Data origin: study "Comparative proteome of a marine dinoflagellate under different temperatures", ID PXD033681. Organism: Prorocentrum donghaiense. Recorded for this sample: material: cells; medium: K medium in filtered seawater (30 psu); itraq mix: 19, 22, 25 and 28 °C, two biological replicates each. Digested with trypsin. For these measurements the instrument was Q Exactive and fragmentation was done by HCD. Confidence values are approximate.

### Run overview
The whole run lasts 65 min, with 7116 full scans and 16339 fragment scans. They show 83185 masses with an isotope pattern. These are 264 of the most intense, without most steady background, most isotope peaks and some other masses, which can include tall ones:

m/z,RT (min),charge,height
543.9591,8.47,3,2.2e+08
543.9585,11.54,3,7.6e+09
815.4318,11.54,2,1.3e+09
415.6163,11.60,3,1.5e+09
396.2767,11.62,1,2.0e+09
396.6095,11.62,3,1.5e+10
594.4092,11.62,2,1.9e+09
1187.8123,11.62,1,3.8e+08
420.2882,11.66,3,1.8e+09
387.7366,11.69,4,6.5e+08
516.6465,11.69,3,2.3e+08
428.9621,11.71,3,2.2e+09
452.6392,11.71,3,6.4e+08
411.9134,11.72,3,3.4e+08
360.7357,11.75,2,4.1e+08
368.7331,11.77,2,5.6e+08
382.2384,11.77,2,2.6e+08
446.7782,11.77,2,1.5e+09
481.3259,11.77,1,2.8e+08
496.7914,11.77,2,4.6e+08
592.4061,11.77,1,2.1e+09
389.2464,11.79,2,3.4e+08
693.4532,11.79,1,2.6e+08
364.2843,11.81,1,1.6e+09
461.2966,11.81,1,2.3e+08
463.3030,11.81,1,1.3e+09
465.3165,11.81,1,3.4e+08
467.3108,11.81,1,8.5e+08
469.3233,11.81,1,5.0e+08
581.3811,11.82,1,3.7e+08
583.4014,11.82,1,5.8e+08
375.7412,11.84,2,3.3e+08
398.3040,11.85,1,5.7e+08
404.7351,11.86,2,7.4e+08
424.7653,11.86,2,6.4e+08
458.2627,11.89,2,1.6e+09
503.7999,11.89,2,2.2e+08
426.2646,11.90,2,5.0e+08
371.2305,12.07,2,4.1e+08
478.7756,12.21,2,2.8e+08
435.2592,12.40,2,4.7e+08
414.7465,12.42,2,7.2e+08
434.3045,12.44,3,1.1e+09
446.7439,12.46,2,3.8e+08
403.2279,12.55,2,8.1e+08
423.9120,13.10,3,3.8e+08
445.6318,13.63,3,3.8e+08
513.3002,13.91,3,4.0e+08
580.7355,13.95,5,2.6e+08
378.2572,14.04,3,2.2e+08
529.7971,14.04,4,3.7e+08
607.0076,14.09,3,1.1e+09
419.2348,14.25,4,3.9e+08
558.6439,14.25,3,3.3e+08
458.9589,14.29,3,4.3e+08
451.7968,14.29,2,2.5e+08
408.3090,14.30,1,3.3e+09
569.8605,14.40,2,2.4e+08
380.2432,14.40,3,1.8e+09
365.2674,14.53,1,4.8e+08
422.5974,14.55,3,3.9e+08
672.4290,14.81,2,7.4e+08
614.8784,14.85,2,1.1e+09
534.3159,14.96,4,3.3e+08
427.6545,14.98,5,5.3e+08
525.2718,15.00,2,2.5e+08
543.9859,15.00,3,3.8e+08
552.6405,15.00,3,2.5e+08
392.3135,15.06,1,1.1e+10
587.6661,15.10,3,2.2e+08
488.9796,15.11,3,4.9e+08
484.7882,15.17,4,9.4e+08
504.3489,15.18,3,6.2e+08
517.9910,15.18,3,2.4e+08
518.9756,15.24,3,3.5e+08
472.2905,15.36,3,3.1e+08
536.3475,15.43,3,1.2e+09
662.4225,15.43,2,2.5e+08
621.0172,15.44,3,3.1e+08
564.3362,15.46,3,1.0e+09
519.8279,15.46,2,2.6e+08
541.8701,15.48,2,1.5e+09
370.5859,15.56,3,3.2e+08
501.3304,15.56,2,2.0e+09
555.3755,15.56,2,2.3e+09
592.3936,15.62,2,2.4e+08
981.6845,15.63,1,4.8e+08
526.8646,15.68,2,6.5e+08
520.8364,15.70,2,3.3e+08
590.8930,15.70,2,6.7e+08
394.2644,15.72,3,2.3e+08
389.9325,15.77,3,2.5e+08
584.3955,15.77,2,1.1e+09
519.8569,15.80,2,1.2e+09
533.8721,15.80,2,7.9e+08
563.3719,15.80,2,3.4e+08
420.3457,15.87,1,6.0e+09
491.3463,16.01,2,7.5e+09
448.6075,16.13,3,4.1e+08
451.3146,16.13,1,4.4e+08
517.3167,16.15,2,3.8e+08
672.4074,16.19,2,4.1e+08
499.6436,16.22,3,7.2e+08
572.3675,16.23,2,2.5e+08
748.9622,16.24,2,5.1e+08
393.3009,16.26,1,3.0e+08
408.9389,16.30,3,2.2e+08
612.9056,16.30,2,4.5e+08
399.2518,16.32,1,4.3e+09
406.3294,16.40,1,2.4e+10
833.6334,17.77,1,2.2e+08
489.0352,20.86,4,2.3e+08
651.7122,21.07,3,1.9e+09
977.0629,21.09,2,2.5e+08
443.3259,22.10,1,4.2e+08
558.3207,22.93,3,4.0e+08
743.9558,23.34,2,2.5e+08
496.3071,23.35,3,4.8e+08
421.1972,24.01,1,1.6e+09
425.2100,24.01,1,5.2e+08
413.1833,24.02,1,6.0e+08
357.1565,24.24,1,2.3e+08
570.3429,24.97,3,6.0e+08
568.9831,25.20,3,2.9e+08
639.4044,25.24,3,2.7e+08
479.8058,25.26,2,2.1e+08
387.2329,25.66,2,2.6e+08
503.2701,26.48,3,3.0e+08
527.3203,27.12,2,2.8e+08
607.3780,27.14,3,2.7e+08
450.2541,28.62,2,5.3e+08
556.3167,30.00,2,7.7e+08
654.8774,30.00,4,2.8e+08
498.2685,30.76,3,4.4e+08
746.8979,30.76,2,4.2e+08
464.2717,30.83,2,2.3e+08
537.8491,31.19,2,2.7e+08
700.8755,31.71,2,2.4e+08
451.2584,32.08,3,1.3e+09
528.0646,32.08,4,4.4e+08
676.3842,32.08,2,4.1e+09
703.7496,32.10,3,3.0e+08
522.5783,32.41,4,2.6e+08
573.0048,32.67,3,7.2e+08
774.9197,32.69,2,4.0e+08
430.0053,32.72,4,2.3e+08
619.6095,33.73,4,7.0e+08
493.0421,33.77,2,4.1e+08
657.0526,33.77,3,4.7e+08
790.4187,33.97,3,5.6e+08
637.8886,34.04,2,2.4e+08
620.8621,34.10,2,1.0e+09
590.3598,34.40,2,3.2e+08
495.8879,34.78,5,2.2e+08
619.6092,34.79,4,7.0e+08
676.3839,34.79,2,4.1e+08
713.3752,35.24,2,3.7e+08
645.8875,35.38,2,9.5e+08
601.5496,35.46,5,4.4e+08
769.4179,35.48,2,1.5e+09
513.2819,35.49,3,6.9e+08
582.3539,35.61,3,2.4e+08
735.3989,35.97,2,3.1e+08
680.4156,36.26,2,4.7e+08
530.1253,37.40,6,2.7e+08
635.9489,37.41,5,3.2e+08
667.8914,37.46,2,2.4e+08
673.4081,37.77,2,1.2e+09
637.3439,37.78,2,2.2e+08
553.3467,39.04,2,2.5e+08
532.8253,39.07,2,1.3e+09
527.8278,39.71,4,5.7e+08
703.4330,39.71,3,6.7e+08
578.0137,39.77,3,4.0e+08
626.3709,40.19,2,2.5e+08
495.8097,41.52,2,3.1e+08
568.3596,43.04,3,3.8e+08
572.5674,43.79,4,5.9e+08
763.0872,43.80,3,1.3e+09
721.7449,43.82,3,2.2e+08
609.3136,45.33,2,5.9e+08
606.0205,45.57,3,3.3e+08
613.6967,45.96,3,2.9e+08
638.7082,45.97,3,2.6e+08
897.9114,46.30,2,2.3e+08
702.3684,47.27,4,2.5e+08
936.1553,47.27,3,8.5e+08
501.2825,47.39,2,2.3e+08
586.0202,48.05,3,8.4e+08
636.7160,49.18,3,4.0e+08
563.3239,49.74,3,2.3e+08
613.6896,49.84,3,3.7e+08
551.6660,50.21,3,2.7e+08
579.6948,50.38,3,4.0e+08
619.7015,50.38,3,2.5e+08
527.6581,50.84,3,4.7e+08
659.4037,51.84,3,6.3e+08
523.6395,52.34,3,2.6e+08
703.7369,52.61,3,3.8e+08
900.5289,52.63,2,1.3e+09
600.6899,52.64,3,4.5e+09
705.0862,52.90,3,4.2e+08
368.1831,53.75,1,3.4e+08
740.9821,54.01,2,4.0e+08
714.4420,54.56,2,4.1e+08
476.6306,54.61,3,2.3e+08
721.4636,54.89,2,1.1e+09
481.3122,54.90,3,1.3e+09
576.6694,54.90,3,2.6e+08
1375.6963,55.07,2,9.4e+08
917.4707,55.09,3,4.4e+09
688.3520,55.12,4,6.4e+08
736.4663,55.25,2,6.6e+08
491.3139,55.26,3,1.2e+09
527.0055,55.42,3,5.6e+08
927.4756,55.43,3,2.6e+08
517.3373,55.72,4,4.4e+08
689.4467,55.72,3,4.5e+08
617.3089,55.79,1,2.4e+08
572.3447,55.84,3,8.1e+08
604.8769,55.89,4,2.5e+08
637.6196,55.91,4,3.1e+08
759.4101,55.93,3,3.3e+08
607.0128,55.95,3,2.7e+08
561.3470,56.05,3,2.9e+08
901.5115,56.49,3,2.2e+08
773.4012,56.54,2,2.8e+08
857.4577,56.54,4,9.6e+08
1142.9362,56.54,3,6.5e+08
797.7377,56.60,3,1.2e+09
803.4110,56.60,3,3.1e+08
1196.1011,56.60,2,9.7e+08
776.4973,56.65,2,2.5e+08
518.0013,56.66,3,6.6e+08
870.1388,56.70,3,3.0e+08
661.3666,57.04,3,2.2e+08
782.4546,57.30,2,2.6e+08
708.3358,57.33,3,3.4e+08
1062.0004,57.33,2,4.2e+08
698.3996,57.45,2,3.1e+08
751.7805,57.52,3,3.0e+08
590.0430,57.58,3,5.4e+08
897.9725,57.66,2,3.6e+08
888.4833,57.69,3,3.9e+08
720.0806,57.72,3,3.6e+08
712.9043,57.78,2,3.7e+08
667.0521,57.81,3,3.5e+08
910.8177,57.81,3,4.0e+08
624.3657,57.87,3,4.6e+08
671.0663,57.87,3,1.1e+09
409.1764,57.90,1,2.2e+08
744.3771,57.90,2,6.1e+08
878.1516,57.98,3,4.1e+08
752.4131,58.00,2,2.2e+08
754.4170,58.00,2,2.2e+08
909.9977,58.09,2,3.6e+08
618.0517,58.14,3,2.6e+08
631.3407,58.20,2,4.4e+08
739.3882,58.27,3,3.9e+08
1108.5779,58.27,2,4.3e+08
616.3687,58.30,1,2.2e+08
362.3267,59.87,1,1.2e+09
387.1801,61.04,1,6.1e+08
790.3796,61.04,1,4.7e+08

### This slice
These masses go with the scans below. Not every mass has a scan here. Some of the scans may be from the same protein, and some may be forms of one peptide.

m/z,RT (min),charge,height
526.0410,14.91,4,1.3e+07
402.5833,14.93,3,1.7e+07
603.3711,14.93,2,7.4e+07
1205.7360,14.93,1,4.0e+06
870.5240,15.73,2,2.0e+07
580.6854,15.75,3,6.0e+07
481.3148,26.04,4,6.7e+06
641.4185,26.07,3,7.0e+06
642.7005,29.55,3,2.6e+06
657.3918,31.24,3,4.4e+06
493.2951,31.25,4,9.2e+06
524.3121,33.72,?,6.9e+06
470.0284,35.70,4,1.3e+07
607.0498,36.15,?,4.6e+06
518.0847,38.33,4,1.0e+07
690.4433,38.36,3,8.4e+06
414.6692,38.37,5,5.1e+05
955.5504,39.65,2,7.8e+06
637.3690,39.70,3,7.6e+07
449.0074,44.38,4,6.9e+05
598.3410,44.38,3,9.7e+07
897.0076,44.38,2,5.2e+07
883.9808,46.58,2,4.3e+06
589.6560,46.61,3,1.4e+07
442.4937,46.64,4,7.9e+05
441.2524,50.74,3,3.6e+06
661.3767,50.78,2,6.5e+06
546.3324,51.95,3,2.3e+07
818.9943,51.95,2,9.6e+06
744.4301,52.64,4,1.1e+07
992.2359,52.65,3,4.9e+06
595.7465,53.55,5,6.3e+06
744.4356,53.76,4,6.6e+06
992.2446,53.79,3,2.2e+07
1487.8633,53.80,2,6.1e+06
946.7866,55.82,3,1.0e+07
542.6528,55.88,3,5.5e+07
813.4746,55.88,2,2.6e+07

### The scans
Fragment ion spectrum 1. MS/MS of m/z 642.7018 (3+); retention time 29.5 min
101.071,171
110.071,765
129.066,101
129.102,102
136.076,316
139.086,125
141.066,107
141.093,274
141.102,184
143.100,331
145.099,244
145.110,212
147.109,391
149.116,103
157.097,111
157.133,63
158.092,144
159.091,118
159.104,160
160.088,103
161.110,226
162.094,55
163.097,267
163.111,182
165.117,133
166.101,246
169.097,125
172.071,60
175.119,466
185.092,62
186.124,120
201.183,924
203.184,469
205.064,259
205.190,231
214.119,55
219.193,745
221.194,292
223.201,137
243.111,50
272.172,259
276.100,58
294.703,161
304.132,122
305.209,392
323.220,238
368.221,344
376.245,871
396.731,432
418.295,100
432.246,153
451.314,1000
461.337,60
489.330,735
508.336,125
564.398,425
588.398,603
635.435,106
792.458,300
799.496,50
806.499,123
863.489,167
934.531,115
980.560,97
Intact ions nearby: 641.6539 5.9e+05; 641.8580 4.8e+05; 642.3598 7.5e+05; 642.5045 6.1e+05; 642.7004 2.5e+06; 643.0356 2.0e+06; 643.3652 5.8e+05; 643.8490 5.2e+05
Assignments:
451.314  y1
564.398  y2
635.435  y3
806.499  y5
376.245  b1
489.330  b2
588.398  b3
792.458  b5
863.489  b6
934.531  b7
799.496  b6-64
461.337  a2
214.119  internal-AAA
276.100  internal-M[Oxidation]GA
304.132  internal-VM[Oxidation]G
305.209  intact tag
Rank 1: [iTRAQ8plex]-AIVM[Oxidation]GAAADGNALK[iTRAQ8plex]
Confidence: 99%

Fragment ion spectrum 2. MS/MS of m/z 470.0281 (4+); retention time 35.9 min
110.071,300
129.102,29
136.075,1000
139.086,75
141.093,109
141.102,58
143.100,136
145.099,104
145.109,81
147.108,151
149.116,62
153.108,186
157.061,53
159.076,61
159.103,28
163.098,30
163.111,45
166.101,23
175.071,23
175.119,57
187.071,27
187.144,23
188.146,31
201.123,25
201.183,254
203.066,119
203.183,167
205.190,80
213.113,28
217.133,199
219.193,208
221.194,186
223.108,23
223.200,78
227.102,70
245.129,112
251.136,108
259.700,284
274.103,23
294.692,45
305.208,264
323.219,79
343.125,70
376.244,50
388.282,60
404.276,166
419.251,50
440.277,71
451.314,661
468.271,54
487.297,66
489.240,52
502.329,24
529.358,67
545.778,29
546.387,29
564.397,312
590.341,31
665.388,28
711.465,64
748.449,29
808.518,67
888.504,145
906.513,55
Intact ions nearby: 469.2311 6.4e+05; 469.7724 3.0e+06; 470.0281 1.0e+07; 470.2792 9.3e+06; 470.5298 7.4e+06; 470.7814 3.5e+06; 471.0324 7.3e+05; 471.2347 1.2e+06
Assignments:
451.314  y1
564.397  y2
711.465  y3
808.518  y4
546.387  b2
748.449  b4
906.513  b6
529.358  b2-17
888.504  b6-18
274.103  internal-SDA
136.075  imm. Y
305.208  intact tag
Rank 1: K[iTRAQ8plex]LSDASYPFLK[iTRAQ8plex]
Confidence: 55%
Alternatives: [iTRAQ8plex]-KLSDASYPFLK[iTRAQ8plex] [40%]
The fragments leave the site open.

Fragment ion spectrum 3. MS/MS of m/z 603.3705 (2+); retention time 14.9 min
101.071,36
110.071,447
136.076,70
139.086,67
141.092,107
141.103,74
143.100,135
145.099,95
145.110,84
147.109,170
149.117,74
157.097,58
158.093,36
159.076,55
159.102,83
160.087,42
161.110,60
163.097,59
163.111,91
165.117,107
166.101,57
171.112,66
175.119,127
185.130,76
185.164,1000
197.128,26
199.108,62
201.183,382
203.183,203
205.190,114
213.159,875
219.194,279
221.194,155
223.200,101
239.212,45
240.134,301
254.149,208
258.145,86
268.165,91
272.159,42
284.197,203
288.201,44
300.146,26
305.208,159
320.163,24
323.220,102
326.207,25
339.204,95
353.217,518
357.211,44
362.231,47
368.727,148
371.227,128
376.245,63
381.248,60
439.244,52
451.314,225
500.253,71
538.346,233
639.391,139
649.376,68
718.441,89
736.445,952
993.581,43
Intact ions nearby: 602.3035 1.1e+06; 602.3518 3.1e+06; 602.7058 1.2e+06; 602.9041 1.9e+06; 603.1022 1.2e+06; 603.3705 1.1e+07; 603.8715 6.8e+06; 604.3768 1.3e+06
Assignments:
451.314  y1
538.346  y2
639.391  y3
736.445  y4
368.727  y4^2
993.581  y7
213.159  b2
284.197  b3
371.227  b4
718.441  y4-18
353.217  b4-18
185.164  a2
159.076  internal-AS
171.112  internal-PT-28
197.128  internal-VP
199.108  internal-PT
240.134  internal-ASV-18
254.149  internal-IAS-18
258.145  internal-ASV
272.159  internal-IAS
305.208  intact tag
Rank 1: VIASVPTSK[iTRAQ8plex]
Confidence: 99%

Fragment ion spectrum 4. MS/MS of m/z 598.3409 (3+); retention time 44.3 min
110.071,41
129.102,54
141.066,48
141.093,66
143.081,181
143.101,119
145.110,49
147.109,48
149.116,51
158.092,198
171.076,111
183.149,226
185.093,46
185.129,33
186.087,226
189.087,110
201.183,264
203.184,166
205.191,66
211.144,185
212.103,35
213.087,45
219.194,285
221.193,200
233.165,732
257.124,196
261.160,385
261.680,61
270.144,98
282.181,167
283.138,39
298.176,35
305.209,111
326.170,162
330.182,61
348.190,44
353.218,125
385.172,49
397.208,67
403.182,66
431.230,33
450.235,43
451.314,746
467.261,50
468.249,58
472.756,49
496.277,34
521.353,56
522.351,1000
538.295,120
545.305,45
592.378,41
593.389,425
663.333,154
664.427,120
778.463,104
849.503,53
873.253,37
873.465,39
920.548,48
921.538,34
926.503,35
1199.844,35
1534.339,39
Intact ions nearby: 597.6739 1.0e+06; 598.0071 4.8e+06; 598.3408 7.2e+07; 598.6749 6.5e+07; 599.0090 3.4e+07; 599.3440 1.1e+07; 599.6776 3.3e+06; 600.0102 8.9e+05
Assignments:
451.314  y1
522.351  y2
261.680  y2^2
593.389  y3
664.427  y4
778.463  y5
849.503  y6
920.548  y7
261.160  b2
348.190  b3
663.333  b6
873.465  b8
330.182  b3-18
431.230  b4-18
926.503  b9-18
233.165  a2
143.081  internal-AA
158.092  internal-AN-28
171.076  internal-ST-18
183.149  internal-PL-28
185.093  internal-DP-28
185.129  internal-LA
186.087  internal-AN
189.087  internal-ST
211.144  internal-PL
213.087  internal-DP
257.124  internal-AAN
282.181  internal-PLA
326.170  internal-DPL
353.218  internal-PLAA
397.208  internal-DPLA
403.182  internal-STVD
467.261  internal-PLAAN
538.295  internal-PLAANA
305.209  intact tag
Rank 1: LFSTVDPLAANAAAK[iTRAQ8plex]
Confidence: 99%

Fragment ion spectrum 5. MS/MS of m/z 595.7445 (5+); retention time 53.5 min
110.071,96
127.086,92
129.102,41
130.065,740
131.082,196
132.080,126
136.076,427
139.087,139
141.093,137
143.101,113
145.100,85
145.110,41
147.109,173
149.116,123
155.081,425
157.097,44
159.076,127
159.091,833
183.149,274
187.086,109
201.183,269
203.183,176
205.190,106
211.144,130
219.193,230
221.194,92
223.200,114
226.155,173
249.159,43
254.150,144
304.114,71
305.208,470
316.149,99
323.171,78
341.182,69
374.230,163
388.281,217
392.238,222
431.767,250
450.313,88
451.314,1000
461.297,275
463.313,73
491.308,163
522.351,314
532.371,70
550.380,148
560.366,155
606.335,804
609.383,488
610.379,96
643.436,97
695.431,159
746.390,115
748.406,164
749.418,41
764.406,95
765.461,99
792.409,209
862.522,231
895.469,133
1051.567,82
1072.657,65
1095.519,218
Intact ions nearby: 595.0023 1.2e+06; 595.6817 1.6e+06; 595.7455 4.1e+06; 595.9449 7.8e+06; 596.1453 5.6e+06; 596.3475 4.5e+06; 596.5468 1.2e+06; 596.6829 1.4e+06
Assignments:
451.314  y1
522.351  y2
609.383  y3
862.522  y6
431.767  y6^2
1072.657  y8
392.238  b1
491.308  b2
606.335  b3
792.409  b4
1095.519  b7
374.230  y5-18^2
463.313  a2
254.150  internal-PGV
316.149  internal-SDI
643.436  internal-IK[iTRAQ8plex]P
159.091  imm. W
305.208  intact tag
Rank 1: [iTRAQ8plex]-SVDWTSDIFIK[iTRAQ8plex]PLPGVSAK[iTRAQ8plex] as its M+2 isotope
Confidence: 90%

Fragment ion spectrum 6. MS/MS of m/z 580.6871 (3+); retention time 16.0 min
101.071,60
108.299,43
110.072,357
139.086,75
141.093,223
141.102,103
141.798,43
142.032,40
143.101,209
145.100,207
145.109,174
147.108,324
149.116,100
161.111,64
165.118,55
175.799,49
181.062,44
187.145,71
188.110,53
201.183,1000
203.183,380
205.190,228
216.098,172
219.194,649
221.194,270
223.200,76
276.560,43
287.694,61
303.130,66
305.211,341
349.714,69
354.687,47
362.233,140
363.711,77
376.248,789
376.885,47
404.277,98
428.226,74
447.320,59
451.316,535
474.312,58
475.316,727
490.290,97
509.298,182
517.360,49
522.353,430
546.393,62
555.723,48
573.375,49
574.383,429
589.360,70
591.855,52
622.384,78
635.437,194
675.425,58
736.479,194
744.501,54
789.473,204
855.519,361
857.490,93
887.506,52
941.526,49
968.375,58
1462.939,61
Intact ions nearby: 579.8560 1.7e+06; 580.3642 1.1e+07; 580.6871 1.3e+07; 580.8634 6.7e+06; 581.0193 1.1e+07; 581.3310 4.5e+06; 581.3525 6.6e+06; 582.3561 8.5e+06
Assignments:
451.316  y1
522.353  y2
635.437  y3
736.479  y4
376.248  b1
475.316  b2
574.383  b3
675.425  b4
789.473  b5
447.320  a2
546.393  a3
303.130  internal-TNS
101.071  imm. Q
305.211  intact tag
Rank 1: [iTRAQ8plex]-AVVTNSQTLAK[iTRAQ8plex]
Confidence: 99%

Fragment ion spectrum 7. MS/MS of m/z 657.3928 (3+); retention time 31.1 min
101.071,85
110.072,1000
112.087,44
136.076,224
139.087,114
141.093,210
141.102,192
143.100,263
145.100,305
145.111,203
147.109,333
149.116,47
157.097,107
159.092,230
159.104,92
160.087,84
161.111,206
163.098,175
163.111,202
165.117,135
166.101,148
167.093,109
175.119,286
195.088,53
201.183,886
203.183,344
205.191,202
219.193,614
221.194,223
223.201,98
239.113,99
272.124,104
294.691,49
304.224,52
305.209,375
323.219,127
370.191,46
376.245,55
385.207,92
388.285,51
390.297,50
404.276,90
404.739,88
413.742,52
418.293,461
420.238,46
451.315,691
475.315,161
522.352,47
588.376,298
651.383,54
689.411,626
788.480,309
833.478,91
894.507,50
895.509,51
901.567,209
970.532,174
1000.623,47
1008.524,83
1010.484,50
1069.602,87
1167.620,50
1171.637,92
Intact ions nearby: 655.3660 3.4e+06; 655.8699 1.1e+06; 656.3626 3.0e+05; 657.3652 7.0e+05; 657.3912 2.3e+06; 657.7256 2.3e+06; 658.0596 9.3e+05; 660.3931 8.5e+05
Assignments:
451.315  y1
588.376  y2
294.691  y2^2
413.742  y4^2
970.532  y6
1069.602  y7
418.293  b1
475.315  b2
689.411  b4
788.480  b5
901.567  b6
1000.623  b7
404.739  y4-18^2
390.297  a1
651.383  p-18^3
272.124  internal-GVD
110.072  imm. H
305.209  intact tag
Rank 1: [iTRAQ8plex]-LGVDVLVSGHTHK[iTRAQ8plex]
Confidence: 99%

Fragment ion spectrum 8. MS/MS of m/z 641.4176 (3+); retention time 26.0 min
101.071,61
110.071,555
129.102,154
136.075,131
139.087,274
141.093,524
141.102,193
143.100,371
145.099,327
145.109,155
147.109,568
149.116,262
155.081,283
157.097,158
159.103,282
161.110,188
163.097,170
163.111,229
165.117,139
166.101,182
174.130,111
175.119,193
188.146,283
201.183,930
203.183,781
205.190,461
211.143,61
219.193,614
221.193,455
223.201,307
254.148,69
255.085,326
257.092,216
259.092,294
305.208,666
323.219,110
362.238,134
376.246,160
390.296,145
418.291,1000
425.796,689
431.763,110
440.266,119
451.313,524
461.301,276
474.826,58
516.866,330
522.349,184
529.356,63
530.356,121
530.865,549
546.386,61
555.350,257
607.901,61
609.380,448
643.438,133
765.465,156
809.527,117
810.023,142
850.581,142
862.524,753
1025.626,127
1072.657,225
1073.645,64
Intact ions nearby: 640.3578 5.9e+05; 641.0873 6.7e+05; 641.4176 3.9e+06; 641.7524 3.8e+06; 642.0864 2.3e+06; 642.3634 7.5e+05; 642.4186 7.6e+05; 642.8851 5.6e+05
Assignments:
451.313  y1
522.349  y2
609.380  y3
765.465  y5
862.524  y6
431.763  y6^2
1072.657  y8
418.291  b1
850.581  b2
425.796  b2^2
530.865  b4^2
607.901  b6^2
390.296  a1
254.148  internal-PGV
643.438  internal-K[iTRAQ8plex]PL
305.208  intact tag
Rank 1: [iTRAQ8plex]-IK[iTRAQ8plex]PLPGVSAK[iTRAQ8plex]
Confidence: 90%

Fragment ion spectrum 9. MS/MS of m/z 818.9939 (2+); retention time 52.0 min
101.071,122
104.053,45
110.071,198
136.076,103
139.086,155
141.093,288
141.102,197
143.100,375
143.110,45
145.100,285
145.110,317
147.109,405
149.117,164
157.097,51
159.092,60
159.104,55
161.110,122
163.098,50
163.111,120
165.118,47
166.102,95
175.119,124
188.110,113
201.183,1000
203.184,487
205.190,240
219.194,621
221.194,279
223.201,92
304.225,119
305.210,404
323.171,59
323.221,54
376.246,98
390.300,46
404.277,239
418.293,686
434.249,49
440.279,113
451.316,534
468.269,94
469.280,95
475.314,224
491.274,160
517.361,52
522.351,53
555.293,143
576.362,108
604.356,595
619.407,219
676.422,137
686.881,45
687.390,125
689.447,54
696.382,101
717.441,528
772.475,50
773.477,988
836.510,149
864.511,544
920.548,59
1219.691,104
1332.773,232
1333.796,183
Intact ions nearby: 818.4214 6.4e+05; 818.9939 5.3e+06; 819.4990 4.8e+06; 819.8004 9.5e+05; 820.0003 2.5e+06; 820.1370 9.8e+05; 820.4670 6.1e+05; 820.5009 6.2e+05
Assignments:
451.316  y1
522.351  y2
619.407  y3
676.422  y4
773.477  y5
920.548  y6
1219.691  y9
418.293  b1
475.314  b2
604.356  b3
717.441  b4
864.511  b5
390.300  a1
576.362  a3
689.447  a4
836.510  a5
323.171  internal-PGPA
305.210  intact tag
Rank 1: [iTRAQ8plex]-IGELFPGPAK[iTRAQ8plex]
Confidence: 99%

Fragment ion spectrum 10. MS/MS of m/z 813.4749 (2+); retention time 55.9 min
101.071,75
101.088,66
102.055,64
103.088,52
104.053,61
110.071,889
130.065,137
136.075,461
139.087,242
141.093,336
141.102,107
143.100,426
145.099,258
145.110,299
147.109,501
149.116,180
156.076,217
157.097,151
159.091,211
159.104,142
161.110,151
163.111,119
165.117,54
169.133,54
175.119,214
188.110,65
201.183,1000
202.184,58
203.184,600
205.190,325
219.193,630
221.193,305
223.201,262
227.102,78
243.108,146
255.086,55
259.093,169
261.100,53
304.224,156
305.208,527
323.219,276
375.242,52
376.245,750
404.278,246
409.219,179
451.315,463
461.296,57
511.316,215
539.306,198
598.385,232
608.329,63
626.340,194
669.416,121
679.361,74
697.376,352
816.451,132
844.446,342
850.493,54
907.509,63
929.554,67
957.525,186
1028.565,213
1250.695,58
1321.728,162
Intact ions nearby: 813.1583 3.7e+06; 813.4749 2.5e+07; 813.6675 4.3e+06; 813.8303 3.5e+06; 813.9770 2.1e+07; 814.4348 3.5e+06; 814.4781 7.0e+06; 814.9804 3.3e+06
Assignments:
451.315  y1
598.385  y2
669.416  y3
929.554  y5
1250.695  y8
376.245  b1
539.306  b2
626.340  b3
697.376  b4
844.446  b5
957.525  b6
1028.565  b7
608.329  b3-18
679.361  b4-18
511.316  a2
816.451  a5
136.075  imm. Y
305.208  intact tag
Rank 1: [iTRAQ8plex]-AYSAFLAFK[iTRAQ8plex]
Confidence: 99%

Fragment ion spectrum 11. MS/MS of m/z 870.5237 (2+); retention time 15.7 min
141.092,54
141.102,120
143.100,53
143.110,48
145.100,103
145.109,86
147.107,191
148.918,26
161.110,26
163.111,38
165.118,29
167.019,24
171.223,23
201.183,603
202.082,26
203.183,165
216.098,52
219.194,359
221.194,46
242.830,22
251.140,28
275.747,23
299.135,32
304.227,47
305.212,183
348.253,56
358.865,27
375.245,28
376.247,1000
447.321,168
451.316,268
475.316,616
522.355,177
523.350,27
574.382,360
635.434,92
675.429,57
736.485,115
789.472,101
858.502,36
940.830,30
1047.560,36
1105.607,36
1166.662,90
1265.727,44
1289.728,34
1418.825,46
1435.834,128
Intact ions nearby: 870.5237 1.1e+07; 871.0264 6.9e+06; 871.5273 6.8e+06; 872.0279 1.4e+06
The same neutral mass as scan 6, at another charge and at about the same time. Recurring here: that scan's b2, b3, b4, b5, y1, y2, y3 and y4.
Assignments:
451.316  y1
522.355  y2
635.434  y3
736.485  y4
1166.662  y8
1265.727  y9
376.247  b1
475.316  b2
574.382  b3
675.429  b4
789.472  b5
1105.607  b8
1289.728  b10
348.253  a1
447.321  a2
202.082  internal-NS
216.098  internal-TN
305.212  intact tag
Rank 1: [iTRAQ8plex]-AVVTNSQTLAK[iTRAQ8plex]
Confidence: 99%

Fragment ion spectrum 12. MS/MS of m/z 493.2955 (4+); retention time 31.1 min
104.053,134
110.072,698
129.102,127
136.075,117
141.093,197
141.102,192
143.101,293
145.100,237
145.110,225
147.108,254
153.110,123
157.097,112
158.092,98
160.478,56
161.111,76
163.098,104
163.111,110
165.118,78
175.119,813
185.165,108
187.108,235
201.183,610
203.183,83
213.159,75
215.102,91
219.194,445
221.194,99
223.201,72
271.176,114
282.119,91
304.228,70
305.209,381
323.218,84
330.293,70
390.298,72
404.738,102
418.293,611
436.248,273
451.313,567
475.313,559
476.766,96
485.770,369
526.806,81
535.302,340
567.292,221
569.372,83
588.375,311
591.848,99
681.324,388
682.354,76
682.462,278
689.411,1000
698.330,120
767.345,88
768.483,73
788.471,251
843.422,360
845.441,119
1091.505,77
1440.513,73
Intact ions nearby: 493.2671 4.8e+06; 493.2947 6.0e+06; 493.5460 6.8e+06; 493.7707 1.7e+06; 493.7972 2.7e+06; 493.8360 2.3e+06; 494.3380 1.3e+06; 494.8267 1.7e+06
Same neutral mass as scan 7, at another charge and at about the same time. Shared peaks include scan 7's b1, b2, b4, b5, y1 and y2.
Assignments:
451.313  y1
588.375  y2
485.770  y6^2
535.302  y7^2
591.848  y8^2
418.293  b1
475.313  b2
689.411  b4
788.471  b5
404.738  y4-18^2
476.766  y6-18^2
390.298  a1
282.119  internal-SGH
110.072  imm. H
305.209  intact tag
Rank 1: [iTRAQ8plex]-LGVDVLVSGHTHK[iTRAQ8plex]
Confidence: 99%

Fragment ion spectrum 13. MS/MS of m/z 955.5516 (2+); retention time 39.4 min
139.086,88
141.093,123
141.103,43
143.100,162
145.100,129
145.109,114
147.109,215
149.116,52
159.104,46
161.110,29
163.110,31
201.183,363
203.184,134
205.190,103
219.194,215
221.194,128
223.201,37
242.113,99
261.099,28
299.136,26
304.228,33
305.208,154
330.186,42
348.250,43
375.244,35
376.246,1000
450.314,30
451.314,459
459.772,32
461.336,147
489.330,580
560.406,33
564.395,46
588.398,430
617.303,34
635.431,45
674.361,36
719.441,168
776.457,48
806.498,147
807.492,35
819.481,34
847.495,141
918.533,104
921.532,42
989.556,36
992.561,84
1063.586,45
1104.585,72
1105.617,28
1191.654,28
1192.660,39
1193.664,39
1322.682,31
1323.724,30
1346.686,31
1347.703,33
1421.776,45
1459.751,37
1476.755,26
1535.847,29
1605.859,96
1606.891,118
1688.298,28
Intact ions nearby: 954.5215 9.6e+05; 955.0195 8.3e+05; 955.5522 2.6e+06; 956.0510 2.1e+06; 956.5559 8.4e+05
Against scan 1, the neutral mass is about 15.99 Da lighter. Recurring here: scan 1's b1, b2, b3, y1, y2, y3 and y5. Moved by the same mass: scan 1's b5 to 776.457, b6 to 847.495, b7 to 918.533.
Assignments:
451.314  y1
564.395  y2
635.431  y3
806.498  y5
921.532  y6
992.561  y7
1063.586  y8
1191.654  y10
1322.682  y11
1421.776  y12
376.246  b1
489.330  b2
588.398  b3
719.441  b4
776.457  b5
847.495  b6
918.533  b7
989.556  b8
1104.585  b9
1346.686  b12
1459.751  b13
348.250  a1
461.336  a2
560.406  a3
305.208  intact tag
1192.660  y10 isotope
1193.664  y10 2nd isotope
Rank 1: [iTRAQ8plex]-AIVMGAAADGNALK[iTRAQ8plex]
Confidence: 99%

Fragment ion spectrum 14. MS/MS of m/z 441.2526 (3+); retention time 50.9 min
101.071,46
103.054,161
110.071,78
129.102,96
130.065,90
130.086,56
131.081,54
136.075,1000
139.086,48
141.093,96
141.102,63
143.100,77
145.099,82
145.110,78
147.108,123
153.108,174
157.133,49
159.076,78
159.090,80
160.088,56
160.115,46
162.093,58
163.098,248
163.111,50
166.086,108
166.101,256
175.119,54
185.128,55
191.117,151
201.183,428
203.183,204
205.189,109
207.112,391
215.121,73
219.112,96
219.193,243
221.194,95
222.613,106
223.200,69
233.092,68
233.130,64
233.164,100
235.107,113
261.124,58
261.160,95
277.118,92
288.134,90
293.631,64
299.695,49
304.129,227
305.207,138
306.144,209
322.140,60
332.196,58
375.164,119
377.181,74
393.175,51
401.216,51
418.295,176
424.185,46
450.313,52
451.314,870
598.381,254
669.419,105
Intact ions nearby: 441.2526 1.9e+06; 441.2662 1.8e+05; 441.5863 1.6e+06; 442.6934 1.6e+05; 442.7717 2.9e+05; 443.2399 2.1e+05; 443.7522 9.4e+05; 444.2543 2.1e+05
Against scan 10, this peptide measures about 304.20 Da lighter. The peaks in common include scan 10's y1, y2 and y3. Shifted by that mass: scan 10's b2 to 235.107, b3 to 322.140, b4 to 393.175.
Assignments:
451.314  y1
598.381  y2
299.695  y2^2
669.419  y3
235.107  b2
322.140  b3
393.175  b4
304.129  b3-18
375.164  b4-18
207.112  a2
288.134  internal-SAF-18
306.144  internal-SAF
332.196  internal-AFL
136.075  imm. Y
Rank 1: AYSAFLAFK[iTRAQ8plex]
Confidence: 99%

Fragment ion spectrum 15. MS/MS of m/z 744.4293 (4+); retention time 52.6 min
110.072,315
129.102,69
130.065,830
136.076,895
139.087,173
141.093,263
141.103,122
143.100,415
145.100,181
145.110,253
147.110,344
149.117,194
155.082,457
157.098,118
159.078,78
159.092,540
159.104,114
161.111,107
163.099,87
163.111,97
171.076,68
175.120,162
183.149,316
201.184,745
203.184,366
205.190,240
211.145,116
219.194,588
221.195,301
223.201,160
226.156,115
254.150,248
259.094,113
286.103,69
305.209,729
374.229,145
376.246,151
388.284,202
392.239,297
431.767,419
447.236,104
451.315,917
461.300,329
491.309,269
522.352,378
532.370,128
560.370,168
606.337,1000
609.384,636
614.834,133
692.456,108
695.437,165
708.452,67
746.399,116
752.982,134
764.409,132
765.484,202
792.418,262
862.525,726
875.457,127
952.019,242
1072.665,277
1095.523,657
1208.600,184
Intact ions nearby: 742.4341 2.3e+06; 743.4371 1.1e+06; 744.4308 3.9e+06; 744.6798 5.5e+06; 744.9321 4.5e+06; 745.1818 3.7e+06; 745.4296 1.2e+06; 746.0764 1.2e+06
Assignments:
451.315  y1
522.352  y2
609.384  y3
708.452  y4
862.525  y6
431.767  y6^2
1072.665  y8
752.982  y9^2
392.239  b1
491.309  b2
606.337  b3
792.418  b4
1095.523  b7
1208.600  b8
374.229  y5-18^2
875.457  b5-18
254.150  internal-PGV
159.092  imm. W
305.209  intact tag
Rank 1: [iTRAQ8plex]-SVDWTSDIFIK[iTRAQ8plex]PLPGVSAK[iTRAQ8plex] as its M+2 isotope
Confidence: 90%

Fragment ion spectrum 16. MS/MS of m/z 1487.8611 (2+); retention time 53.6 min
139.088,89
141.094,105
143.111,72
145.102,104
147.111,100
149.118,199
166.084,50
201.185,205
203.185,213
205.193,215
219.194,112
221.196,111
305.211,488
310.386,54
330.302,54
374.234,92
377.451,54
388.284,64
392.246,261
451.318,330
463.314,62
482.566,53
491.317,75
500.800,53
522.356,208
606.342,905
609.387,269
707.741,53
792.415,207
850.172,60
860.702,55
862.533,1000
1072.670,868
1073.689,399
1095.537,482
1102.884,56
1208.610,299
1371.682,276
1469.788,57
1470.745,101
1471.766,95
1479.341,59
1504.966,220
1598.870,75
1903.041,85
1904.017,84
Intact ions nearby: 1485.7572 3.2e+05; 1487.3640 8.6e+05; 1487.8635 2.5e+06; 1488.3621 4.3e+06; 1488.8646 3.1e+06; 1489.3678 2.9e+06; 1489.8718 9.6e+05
Assignments:
451.318  y1
522.356  y2
609.387  y3
862.533  y6
1072.670  y8
1504.966  y9
392.246  b1
491.317  b2
606.342  b3
792.415  b4
1095.537  b7
1208.610  b8
463.314  a2
305.211  intact tag
Rank 1: [iTRAQ8plex]-SVDWTSDIFIK[iTRAQ8plex]PLPGVSAK[iTRAQ8plex] as its M+2 isotope
Confidence: 99%

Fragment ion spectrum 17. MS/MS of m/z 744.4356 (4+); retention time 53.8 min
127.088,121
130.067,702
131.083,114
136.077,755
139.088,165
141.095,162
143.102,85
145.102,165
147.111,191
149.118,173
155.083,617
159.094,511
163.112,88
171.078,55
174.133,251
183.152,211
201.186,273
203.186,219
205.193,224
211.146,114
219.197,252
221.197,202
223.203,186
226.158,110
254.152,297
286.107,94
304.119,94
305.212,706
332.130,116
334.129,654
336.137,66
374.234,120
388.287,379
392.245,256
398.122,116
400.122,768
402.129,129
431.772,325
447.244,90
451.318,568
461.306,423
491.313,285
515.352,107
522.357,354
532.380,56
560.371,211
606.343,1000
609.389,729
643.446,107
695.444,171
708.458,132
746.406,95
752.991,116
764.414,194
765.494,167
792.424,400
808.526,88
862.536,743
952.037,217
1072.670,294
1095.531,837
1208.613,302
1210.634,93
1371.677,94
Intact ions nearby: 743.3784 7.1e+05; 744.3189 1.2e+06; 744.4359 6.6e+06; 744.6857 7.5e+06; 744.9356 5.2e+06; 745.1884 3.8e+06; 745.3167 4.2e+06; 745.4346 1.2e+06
Assignments:
451.318  y1
522.357  y2
609.389  y3
708.458  y4
862.536  y6
431.772  y6^2
1072.670  y8
752.991  y9^2
392.245  b1
491.313  b2
606.343  b3
792.424  b4
1095.531  b7
1208.613  b8
374.234  y5-18^2
254.152  internal-PGV
643.446  internal-IK[iTRAQ8plex]P
159.094  imm. W
305.212  intact tag
Rank 1: [iTRAQ8plex]-SVDWTSDIFIK[iTRAQ8plex]PLPGVSAK[iTRAQ8plex] as its M+2 isotope
Confidence: 99%

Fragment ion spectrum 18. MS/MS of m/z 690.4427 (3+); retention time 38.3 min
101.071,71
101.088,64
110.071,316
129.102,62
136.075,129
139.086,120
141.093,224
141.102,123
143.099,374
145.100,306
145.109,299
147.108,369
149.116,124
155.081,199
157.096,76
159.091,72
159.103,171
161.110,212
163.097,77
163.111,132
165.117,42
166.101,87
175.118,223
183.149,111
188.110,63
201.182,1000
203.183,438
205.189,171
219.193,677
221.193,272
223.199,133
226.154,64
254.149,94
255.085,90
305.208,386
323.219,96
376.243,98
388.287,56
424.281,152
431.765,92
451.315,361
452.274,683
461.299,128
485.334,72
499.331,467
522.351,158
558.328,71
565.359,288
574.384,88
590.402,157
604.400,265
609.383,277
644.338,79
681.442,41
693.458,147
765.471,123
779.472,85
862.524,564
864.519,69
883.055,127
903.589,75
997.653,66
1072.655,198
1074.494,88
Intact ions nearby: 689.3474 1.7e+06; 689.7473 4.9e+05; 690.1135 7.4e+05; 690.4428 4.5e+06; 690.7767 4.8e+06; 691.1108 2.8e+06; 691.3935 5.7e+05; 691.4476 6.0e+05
Relative to scan 8, this peptide measures about 147.08 Da heavier. Recurring here: that scan's y1, y2, y3, y5, y6, y6^2 and y8. Shifted by that mass, divided by the ion's charge: that scan's b1 to 565.359 (b2 here), b2 to 997.653 (b3 here), b2^2 to 499.331 (b3^2 here), b4^2 to 604.400 (b5^2 here), b6^2 to 681.442 (b7^2 here).
Assignments:
451.315  y1
522.351  y2
609.383  y3
765.471  y5
862.524  y6
431.765  y6^2
1072.655  y8
452.274  b1
565.359  b2
997.653  b3
499.331  b3^2
604.400  b5^2
681.442  b7^2
424.281  a1
254.149  internal-PGV
305.208  intact tag
Rank 1: [iTRAQ8plex]-FIK[iTRAQ8plex]PLPGVSAK[iTRAQ8plex]
Confidence: 99%

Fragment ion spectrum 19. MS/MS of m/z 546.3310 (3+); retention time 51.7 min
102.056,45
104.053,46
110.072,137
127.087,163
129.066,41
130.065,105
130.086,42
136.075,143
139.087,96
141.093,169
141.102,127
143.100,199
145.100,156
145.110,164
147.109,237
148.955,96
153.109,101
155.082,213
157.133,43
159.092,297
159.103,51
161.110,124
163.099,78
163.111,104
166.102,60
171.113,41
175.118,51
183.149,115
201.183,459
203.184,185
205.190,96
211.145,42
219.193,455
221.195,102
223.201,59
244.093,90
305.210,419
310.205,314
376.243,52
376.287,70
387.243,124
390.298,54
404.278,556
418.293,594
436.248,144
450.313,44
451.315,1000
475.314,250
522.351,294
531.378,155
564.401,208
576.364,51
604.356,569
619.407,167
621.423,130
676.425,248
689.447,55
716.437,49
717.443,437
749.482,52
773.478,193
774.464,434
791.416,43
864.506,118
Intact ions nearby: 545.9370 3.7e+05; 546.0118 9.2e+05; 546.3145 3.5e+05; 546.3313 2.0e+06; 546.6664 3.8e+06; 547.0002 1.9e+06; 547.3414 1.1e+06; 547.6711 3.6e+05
Same neutral mass as scan 9, in a different charge state and at about the same time. Shared peaks include that scan's b3, b4, b5, y1, y2, y3, y4 and y5.
Assignments:
451.315  y1
522.351  y2
619.407  y3
310.205  y3^2
676.425  y4
773.478  y5
387.243  y5^2
418.293  b1
475.314  b2
604.356  b3
717.443  b4
864.506  b5
390.298  a1
576.364  a3
689.447  a4
102.056  imm. E
305.210  intact tag
Rank 1: [iTRAQ8plex]-IGELFPGPAK[iTRAQ8plex]
Confidence: 99%

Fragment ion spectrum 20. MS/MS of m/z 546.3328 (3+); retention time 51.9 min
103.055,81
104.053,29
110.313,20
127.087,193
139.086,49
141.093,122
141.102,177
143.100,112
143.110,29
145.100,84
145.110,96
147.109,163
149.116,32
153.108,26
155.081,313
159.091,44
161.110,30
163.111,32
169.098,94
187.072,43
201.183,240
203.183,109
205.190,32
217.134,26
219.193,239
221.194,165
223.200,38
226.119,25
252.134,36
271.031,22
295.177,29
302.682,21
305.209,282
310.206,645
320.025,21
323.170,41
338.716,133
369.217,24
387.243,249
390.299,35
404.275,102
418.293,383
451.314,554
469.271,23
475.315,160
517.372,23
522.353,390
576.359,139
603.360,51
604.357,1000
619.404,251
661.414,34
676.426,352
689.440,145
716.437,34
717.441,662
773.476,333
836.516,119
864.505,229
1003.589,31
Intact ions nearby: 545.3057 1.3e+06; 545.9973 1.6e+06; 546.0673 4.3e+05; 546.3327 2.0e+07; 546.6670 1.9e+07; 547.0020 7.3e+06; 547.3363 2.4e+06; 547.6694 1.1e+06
Same neutral mass as scan 9, in a different charge state and at about the same time. The peaks in common include scan 9's b3, b4, b5, y1, y2, y3, y4 and y5.
Assignments:
451.314  y1
522.353  y2
619.404  y3
310.206  y3^2
676.426  y4
338.716  y4^2
773.476  y5
387.243  y5^2
418.293  b1
475.315  b2
604.357  b3
717.441  b4
864.505  b5
390.299  a1
576.359  a3
836.516  a5
127.087  internal-PG-28
141.102  internal-PA-28
155.081  internal-PG
169.098  internal-PA
187.072  internal-GE
226.119  internal-GPA
252.134  internal-PGP
323.170  internal-PGPA
305.209  intact tag
Rank 1: [iTRAQ8plex]-IGELFPGPAK[iTRAQ8plex]
Confidence: 99%

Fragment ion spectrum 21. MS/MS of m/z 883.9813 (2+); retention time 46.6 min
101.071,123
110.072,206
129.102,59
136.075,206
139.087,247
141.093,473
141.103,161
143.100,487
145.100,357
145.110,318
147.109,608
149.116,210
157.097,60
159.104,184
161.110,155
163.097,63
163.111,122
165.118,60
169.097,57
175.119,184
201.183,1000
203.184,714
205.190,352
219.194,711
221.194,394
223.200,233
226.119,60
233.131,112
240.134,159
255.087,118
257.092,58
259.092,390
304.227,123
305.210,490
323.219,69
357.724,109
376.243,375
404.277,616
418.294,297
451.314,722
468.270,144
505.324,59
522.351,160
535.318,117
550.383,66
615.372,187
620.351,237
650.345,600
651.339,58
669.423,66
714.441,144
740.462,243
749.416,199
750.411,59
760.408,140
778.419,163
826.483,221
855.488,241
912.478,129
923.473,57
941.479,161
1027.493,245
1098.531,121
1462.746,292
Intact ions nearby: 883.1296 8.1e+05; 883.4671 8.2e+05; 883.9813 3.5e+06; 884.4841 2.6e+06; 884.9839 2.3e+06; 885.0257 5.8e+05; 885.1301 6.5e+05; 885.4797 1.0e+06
Assignments:
451.314  y1
522.351  y2
669.423  y3
740.462  y4
855.488  y5
404.277  b1
535.318  b2
650.345  b3
749.416  b4
912.478  b5
1027.493  b6
1098.531  b7
505.324  y2-17
136.075  imm. Y
305.210  intact tag
Rank 1: [iTRAQ8plex]-VMDVYN[Deamidated]AFAK[iTRAQ8plex]
Confidence: 99%

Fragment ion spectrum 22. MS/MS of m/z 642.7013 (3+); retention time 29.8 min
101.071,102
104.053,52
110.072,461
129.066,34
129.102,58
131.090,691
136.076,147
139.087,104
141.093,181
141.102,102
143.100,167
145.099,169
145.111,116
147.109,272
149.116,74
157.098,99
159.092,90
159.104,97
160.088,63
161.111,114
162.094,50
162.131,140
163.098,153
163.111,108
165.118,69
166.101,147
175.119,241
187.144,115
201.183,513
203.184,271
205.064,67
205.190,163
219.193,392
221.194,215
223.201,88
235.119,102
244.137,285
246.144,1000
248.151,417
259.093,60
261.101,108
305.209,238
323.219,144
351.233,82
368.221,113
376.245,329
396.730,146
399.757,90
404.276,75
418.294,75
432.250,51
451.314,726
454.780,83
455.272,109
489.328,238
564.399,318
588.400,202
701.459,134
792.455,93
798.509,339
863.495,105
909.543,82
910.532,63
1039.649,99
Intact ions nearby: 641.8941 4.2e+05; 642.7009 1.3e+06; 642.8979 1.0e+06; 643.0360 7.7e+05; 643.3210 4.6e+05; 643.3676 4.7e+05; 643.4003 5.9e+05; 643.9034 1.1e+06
Same precursor as scan 1 and at about the same time. Recurring here: scan 1's b1, b2, b3, b5, b6, y1 and y2.
Assignments:
451.314  y1
564.399  y2
376.245  b1
489.328  b2
588.400  b3
792.455  b5
863.495  b6
104.053  imm. M
305.209  intact tag
Rank 1: [iTRAQ8plex]-AIVM[Oxidation]GAAADGNALK[iTRAQ8plex]
Confidence: 99%

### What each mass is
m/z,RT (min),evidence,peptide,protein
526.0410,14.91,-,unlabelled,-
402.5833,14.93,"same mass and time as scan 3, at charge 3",VIASVPTSK[iTRAQ8plex],PCP
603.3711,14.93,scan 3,VIASVPTSK[iTRAQ8plex],PCP
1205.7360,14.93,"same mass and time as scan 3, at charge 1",VIASVPTSK[iTRAQ8plex],PCP
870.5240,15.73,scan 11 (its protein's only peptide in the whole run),[iTRAQ8plex]-AVVTNSQTLAK[iTRAQ8plex],Serine hydroxymethyltransferase (A0ABN9WJA1) (rests on one peptide)
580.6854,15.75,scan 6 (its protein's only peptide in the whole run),[iTRAQ8plex]-AVVTNSQTLAK[iTRAQ8plex],Serine hydroxymethyltransferase (A0ABN9WJA1) (rests on one peptide)
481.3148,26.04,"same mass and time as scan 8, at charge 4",[iTRAQ8plex]-IK[iTRAQ8plex]PLPGVSAK[iTRAQ8plex],PCP
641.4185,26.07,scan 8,[iTRAQ8plex]-IK[iTRAQ8plex]PLPGVSAK[iTRAQ8plex],PCP
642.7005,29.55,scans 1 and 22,[iTRAQ8plex]-AIVM[Oxidation]GAAADGNALK[iTRAQ8plex],PCP
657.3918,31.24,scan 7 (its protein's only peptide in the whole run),[iTRAQ8plex]-LGVDVLVSGHTHK[iTRAQ8plex],Vacuolar protein sorting-associated protein 29 (A0ABN9S4X0) (rests on one peptide)
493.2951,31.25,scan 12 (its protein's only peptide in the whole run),[iTRAQ8plex]-LGVDVLVSGHTHK[iTRAQ8plex],Vacuolar protein sorting-associated protein 29 (A0ABN9S4X0) (rests on one peptide)
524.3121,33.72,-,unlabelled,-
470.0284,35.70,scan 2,K[iTRAQ8plex]LSDASYPFLK[iTRAQ8plex] (site uncertain),PCP
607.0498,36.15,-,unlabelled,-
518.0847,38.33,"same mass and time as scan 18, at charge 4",[iTRAQ8plex]-FIK[iTRAQ8plex]PLPGVSAK[iTRAQ8plex],PCP
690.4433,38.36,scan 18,[iTRAQ8plex]-FIK[iTRAQ8plex]PLPGVSAK[iTRAQ8plex],PCP
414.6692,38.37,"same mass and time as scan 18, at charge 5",[iTRAQ8plex]-FIK[iTRAQ8plex]PLPGVSAK[iTRAQ8plex],PCP
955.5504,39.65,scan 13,[iTRAQ8plex]-AIVMGAAADGNALK[iTRAQ8plex],PCP
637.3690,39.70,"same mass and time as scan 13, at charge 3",[iTRAQ8plex]-AIVMGAAADGNALK[iTRAQ8plex],PCP
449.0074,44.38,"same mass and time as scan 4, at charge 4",LFSTVDPLAANAAAK[iTRAQ8plex],PCP
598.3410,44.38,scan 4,LFSTVDPLAANAAAK[iTRAQ8plex],PCP
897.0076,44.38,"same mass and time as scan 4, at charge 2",LFSTVDPLAANAAAK[iTRAQ8plex],PCP
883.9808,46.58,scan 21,[iTRAQ8plex]-VMDVYN[Deamidated]AFAK[iTRAQ8plex],PCP
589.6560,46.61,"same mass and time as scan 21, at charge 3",[iTRAQ8plex]-VMDVYN[Deamidated]AFAK[iTRAQ8plex],PCP
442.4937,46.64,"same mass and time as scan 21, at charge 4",[iTRAQ8plex]-VMDVYN[Deamidated]AFAK[iTRAQ8plex],PCP
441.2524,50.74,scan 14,AYSAFLAFK[iTRAQ8plex],PCP
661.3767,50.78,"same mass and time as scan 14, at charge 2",AYSAFLAFK[iTRAQ8plex],PCP
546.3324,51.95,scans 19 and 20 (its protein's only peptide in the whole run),[iTRAQ8plex]-IGELFPGPAK[iTRAQ8plex],Magnesium-protoporphyrin IX methyltransferase C-terminal domain-containing protein (A0ABN9XNG1) (rests on one peptide)
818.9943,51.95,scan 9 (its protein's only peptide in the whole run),[iTRAQ8plex]-IGELFPGPAK[iTRAQ8plex],Magnesium-protoporphyrin IX methyltransferase C-terminal domain-containing protein (A0ABN9XNG1) (rests on one peptide)
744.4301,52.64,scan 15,[iTRAQ8plex]-SVDWTSDIFIK[iTRAQ8plex]PLPGVSAK[iTRAQ8plex] as its M+2 isotope,PCP
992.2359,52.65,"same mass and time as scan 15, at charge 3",[iTRAQ8plex]-SVDWTSDIFIK[iTRAQ8plex]PLPGVSAK[iTRAQ8plex] as its M+2 isotope,PCP
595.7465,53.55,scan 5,[iTRAQ8plex]-SVDWTSDIFIK[iTRAQ8plex]PLPGVSAK[iTRAQ8plex] as its M+2 isotope,PCP
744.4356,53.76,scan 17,[iTRAQ8plex]-SVDWTSDIFIK[iTRAQ8plex]PLPGVSAK[iTRAQ8plex] as its M+2 isotope,PCP
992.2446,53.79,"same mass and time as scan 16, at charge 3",[iTRAQ8plex]-SVDWTSDIFIK[iTRAQ8plex]PLPGVSAK[iTRAQ8plex] as its M+2 isotope,PCP
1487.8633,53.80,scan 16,[iTRAQ8plex]-SVDWTSDIFIK[iTRAQ8plex]PLPGVSAK[iTRAQ8plex] as its M+2 isotope,PCP
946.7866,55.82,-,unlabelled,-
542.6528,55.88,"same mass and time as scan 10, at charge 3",[iTRAQ8plex]-AYSAFLAFK[iTRAQ8plex],PCP
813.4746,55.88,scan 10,[iTRAQ8plex]-AYSAFLAFK[iTRAQ8plex],PCP

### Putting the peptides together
- Scans 1, 2, 3, 4, 5, 8, 10, 13, 14, 15, 16, 17, 18, 21 and 22: 9 peptides of Peridinin-chlorophyll a-binding protein (PCP, A0A2U8YM09, Prorocentrum donghaiense). These scans cover residues 188-196, 225-254, 263-276, 310-328 and 338-352 of its 365 residues.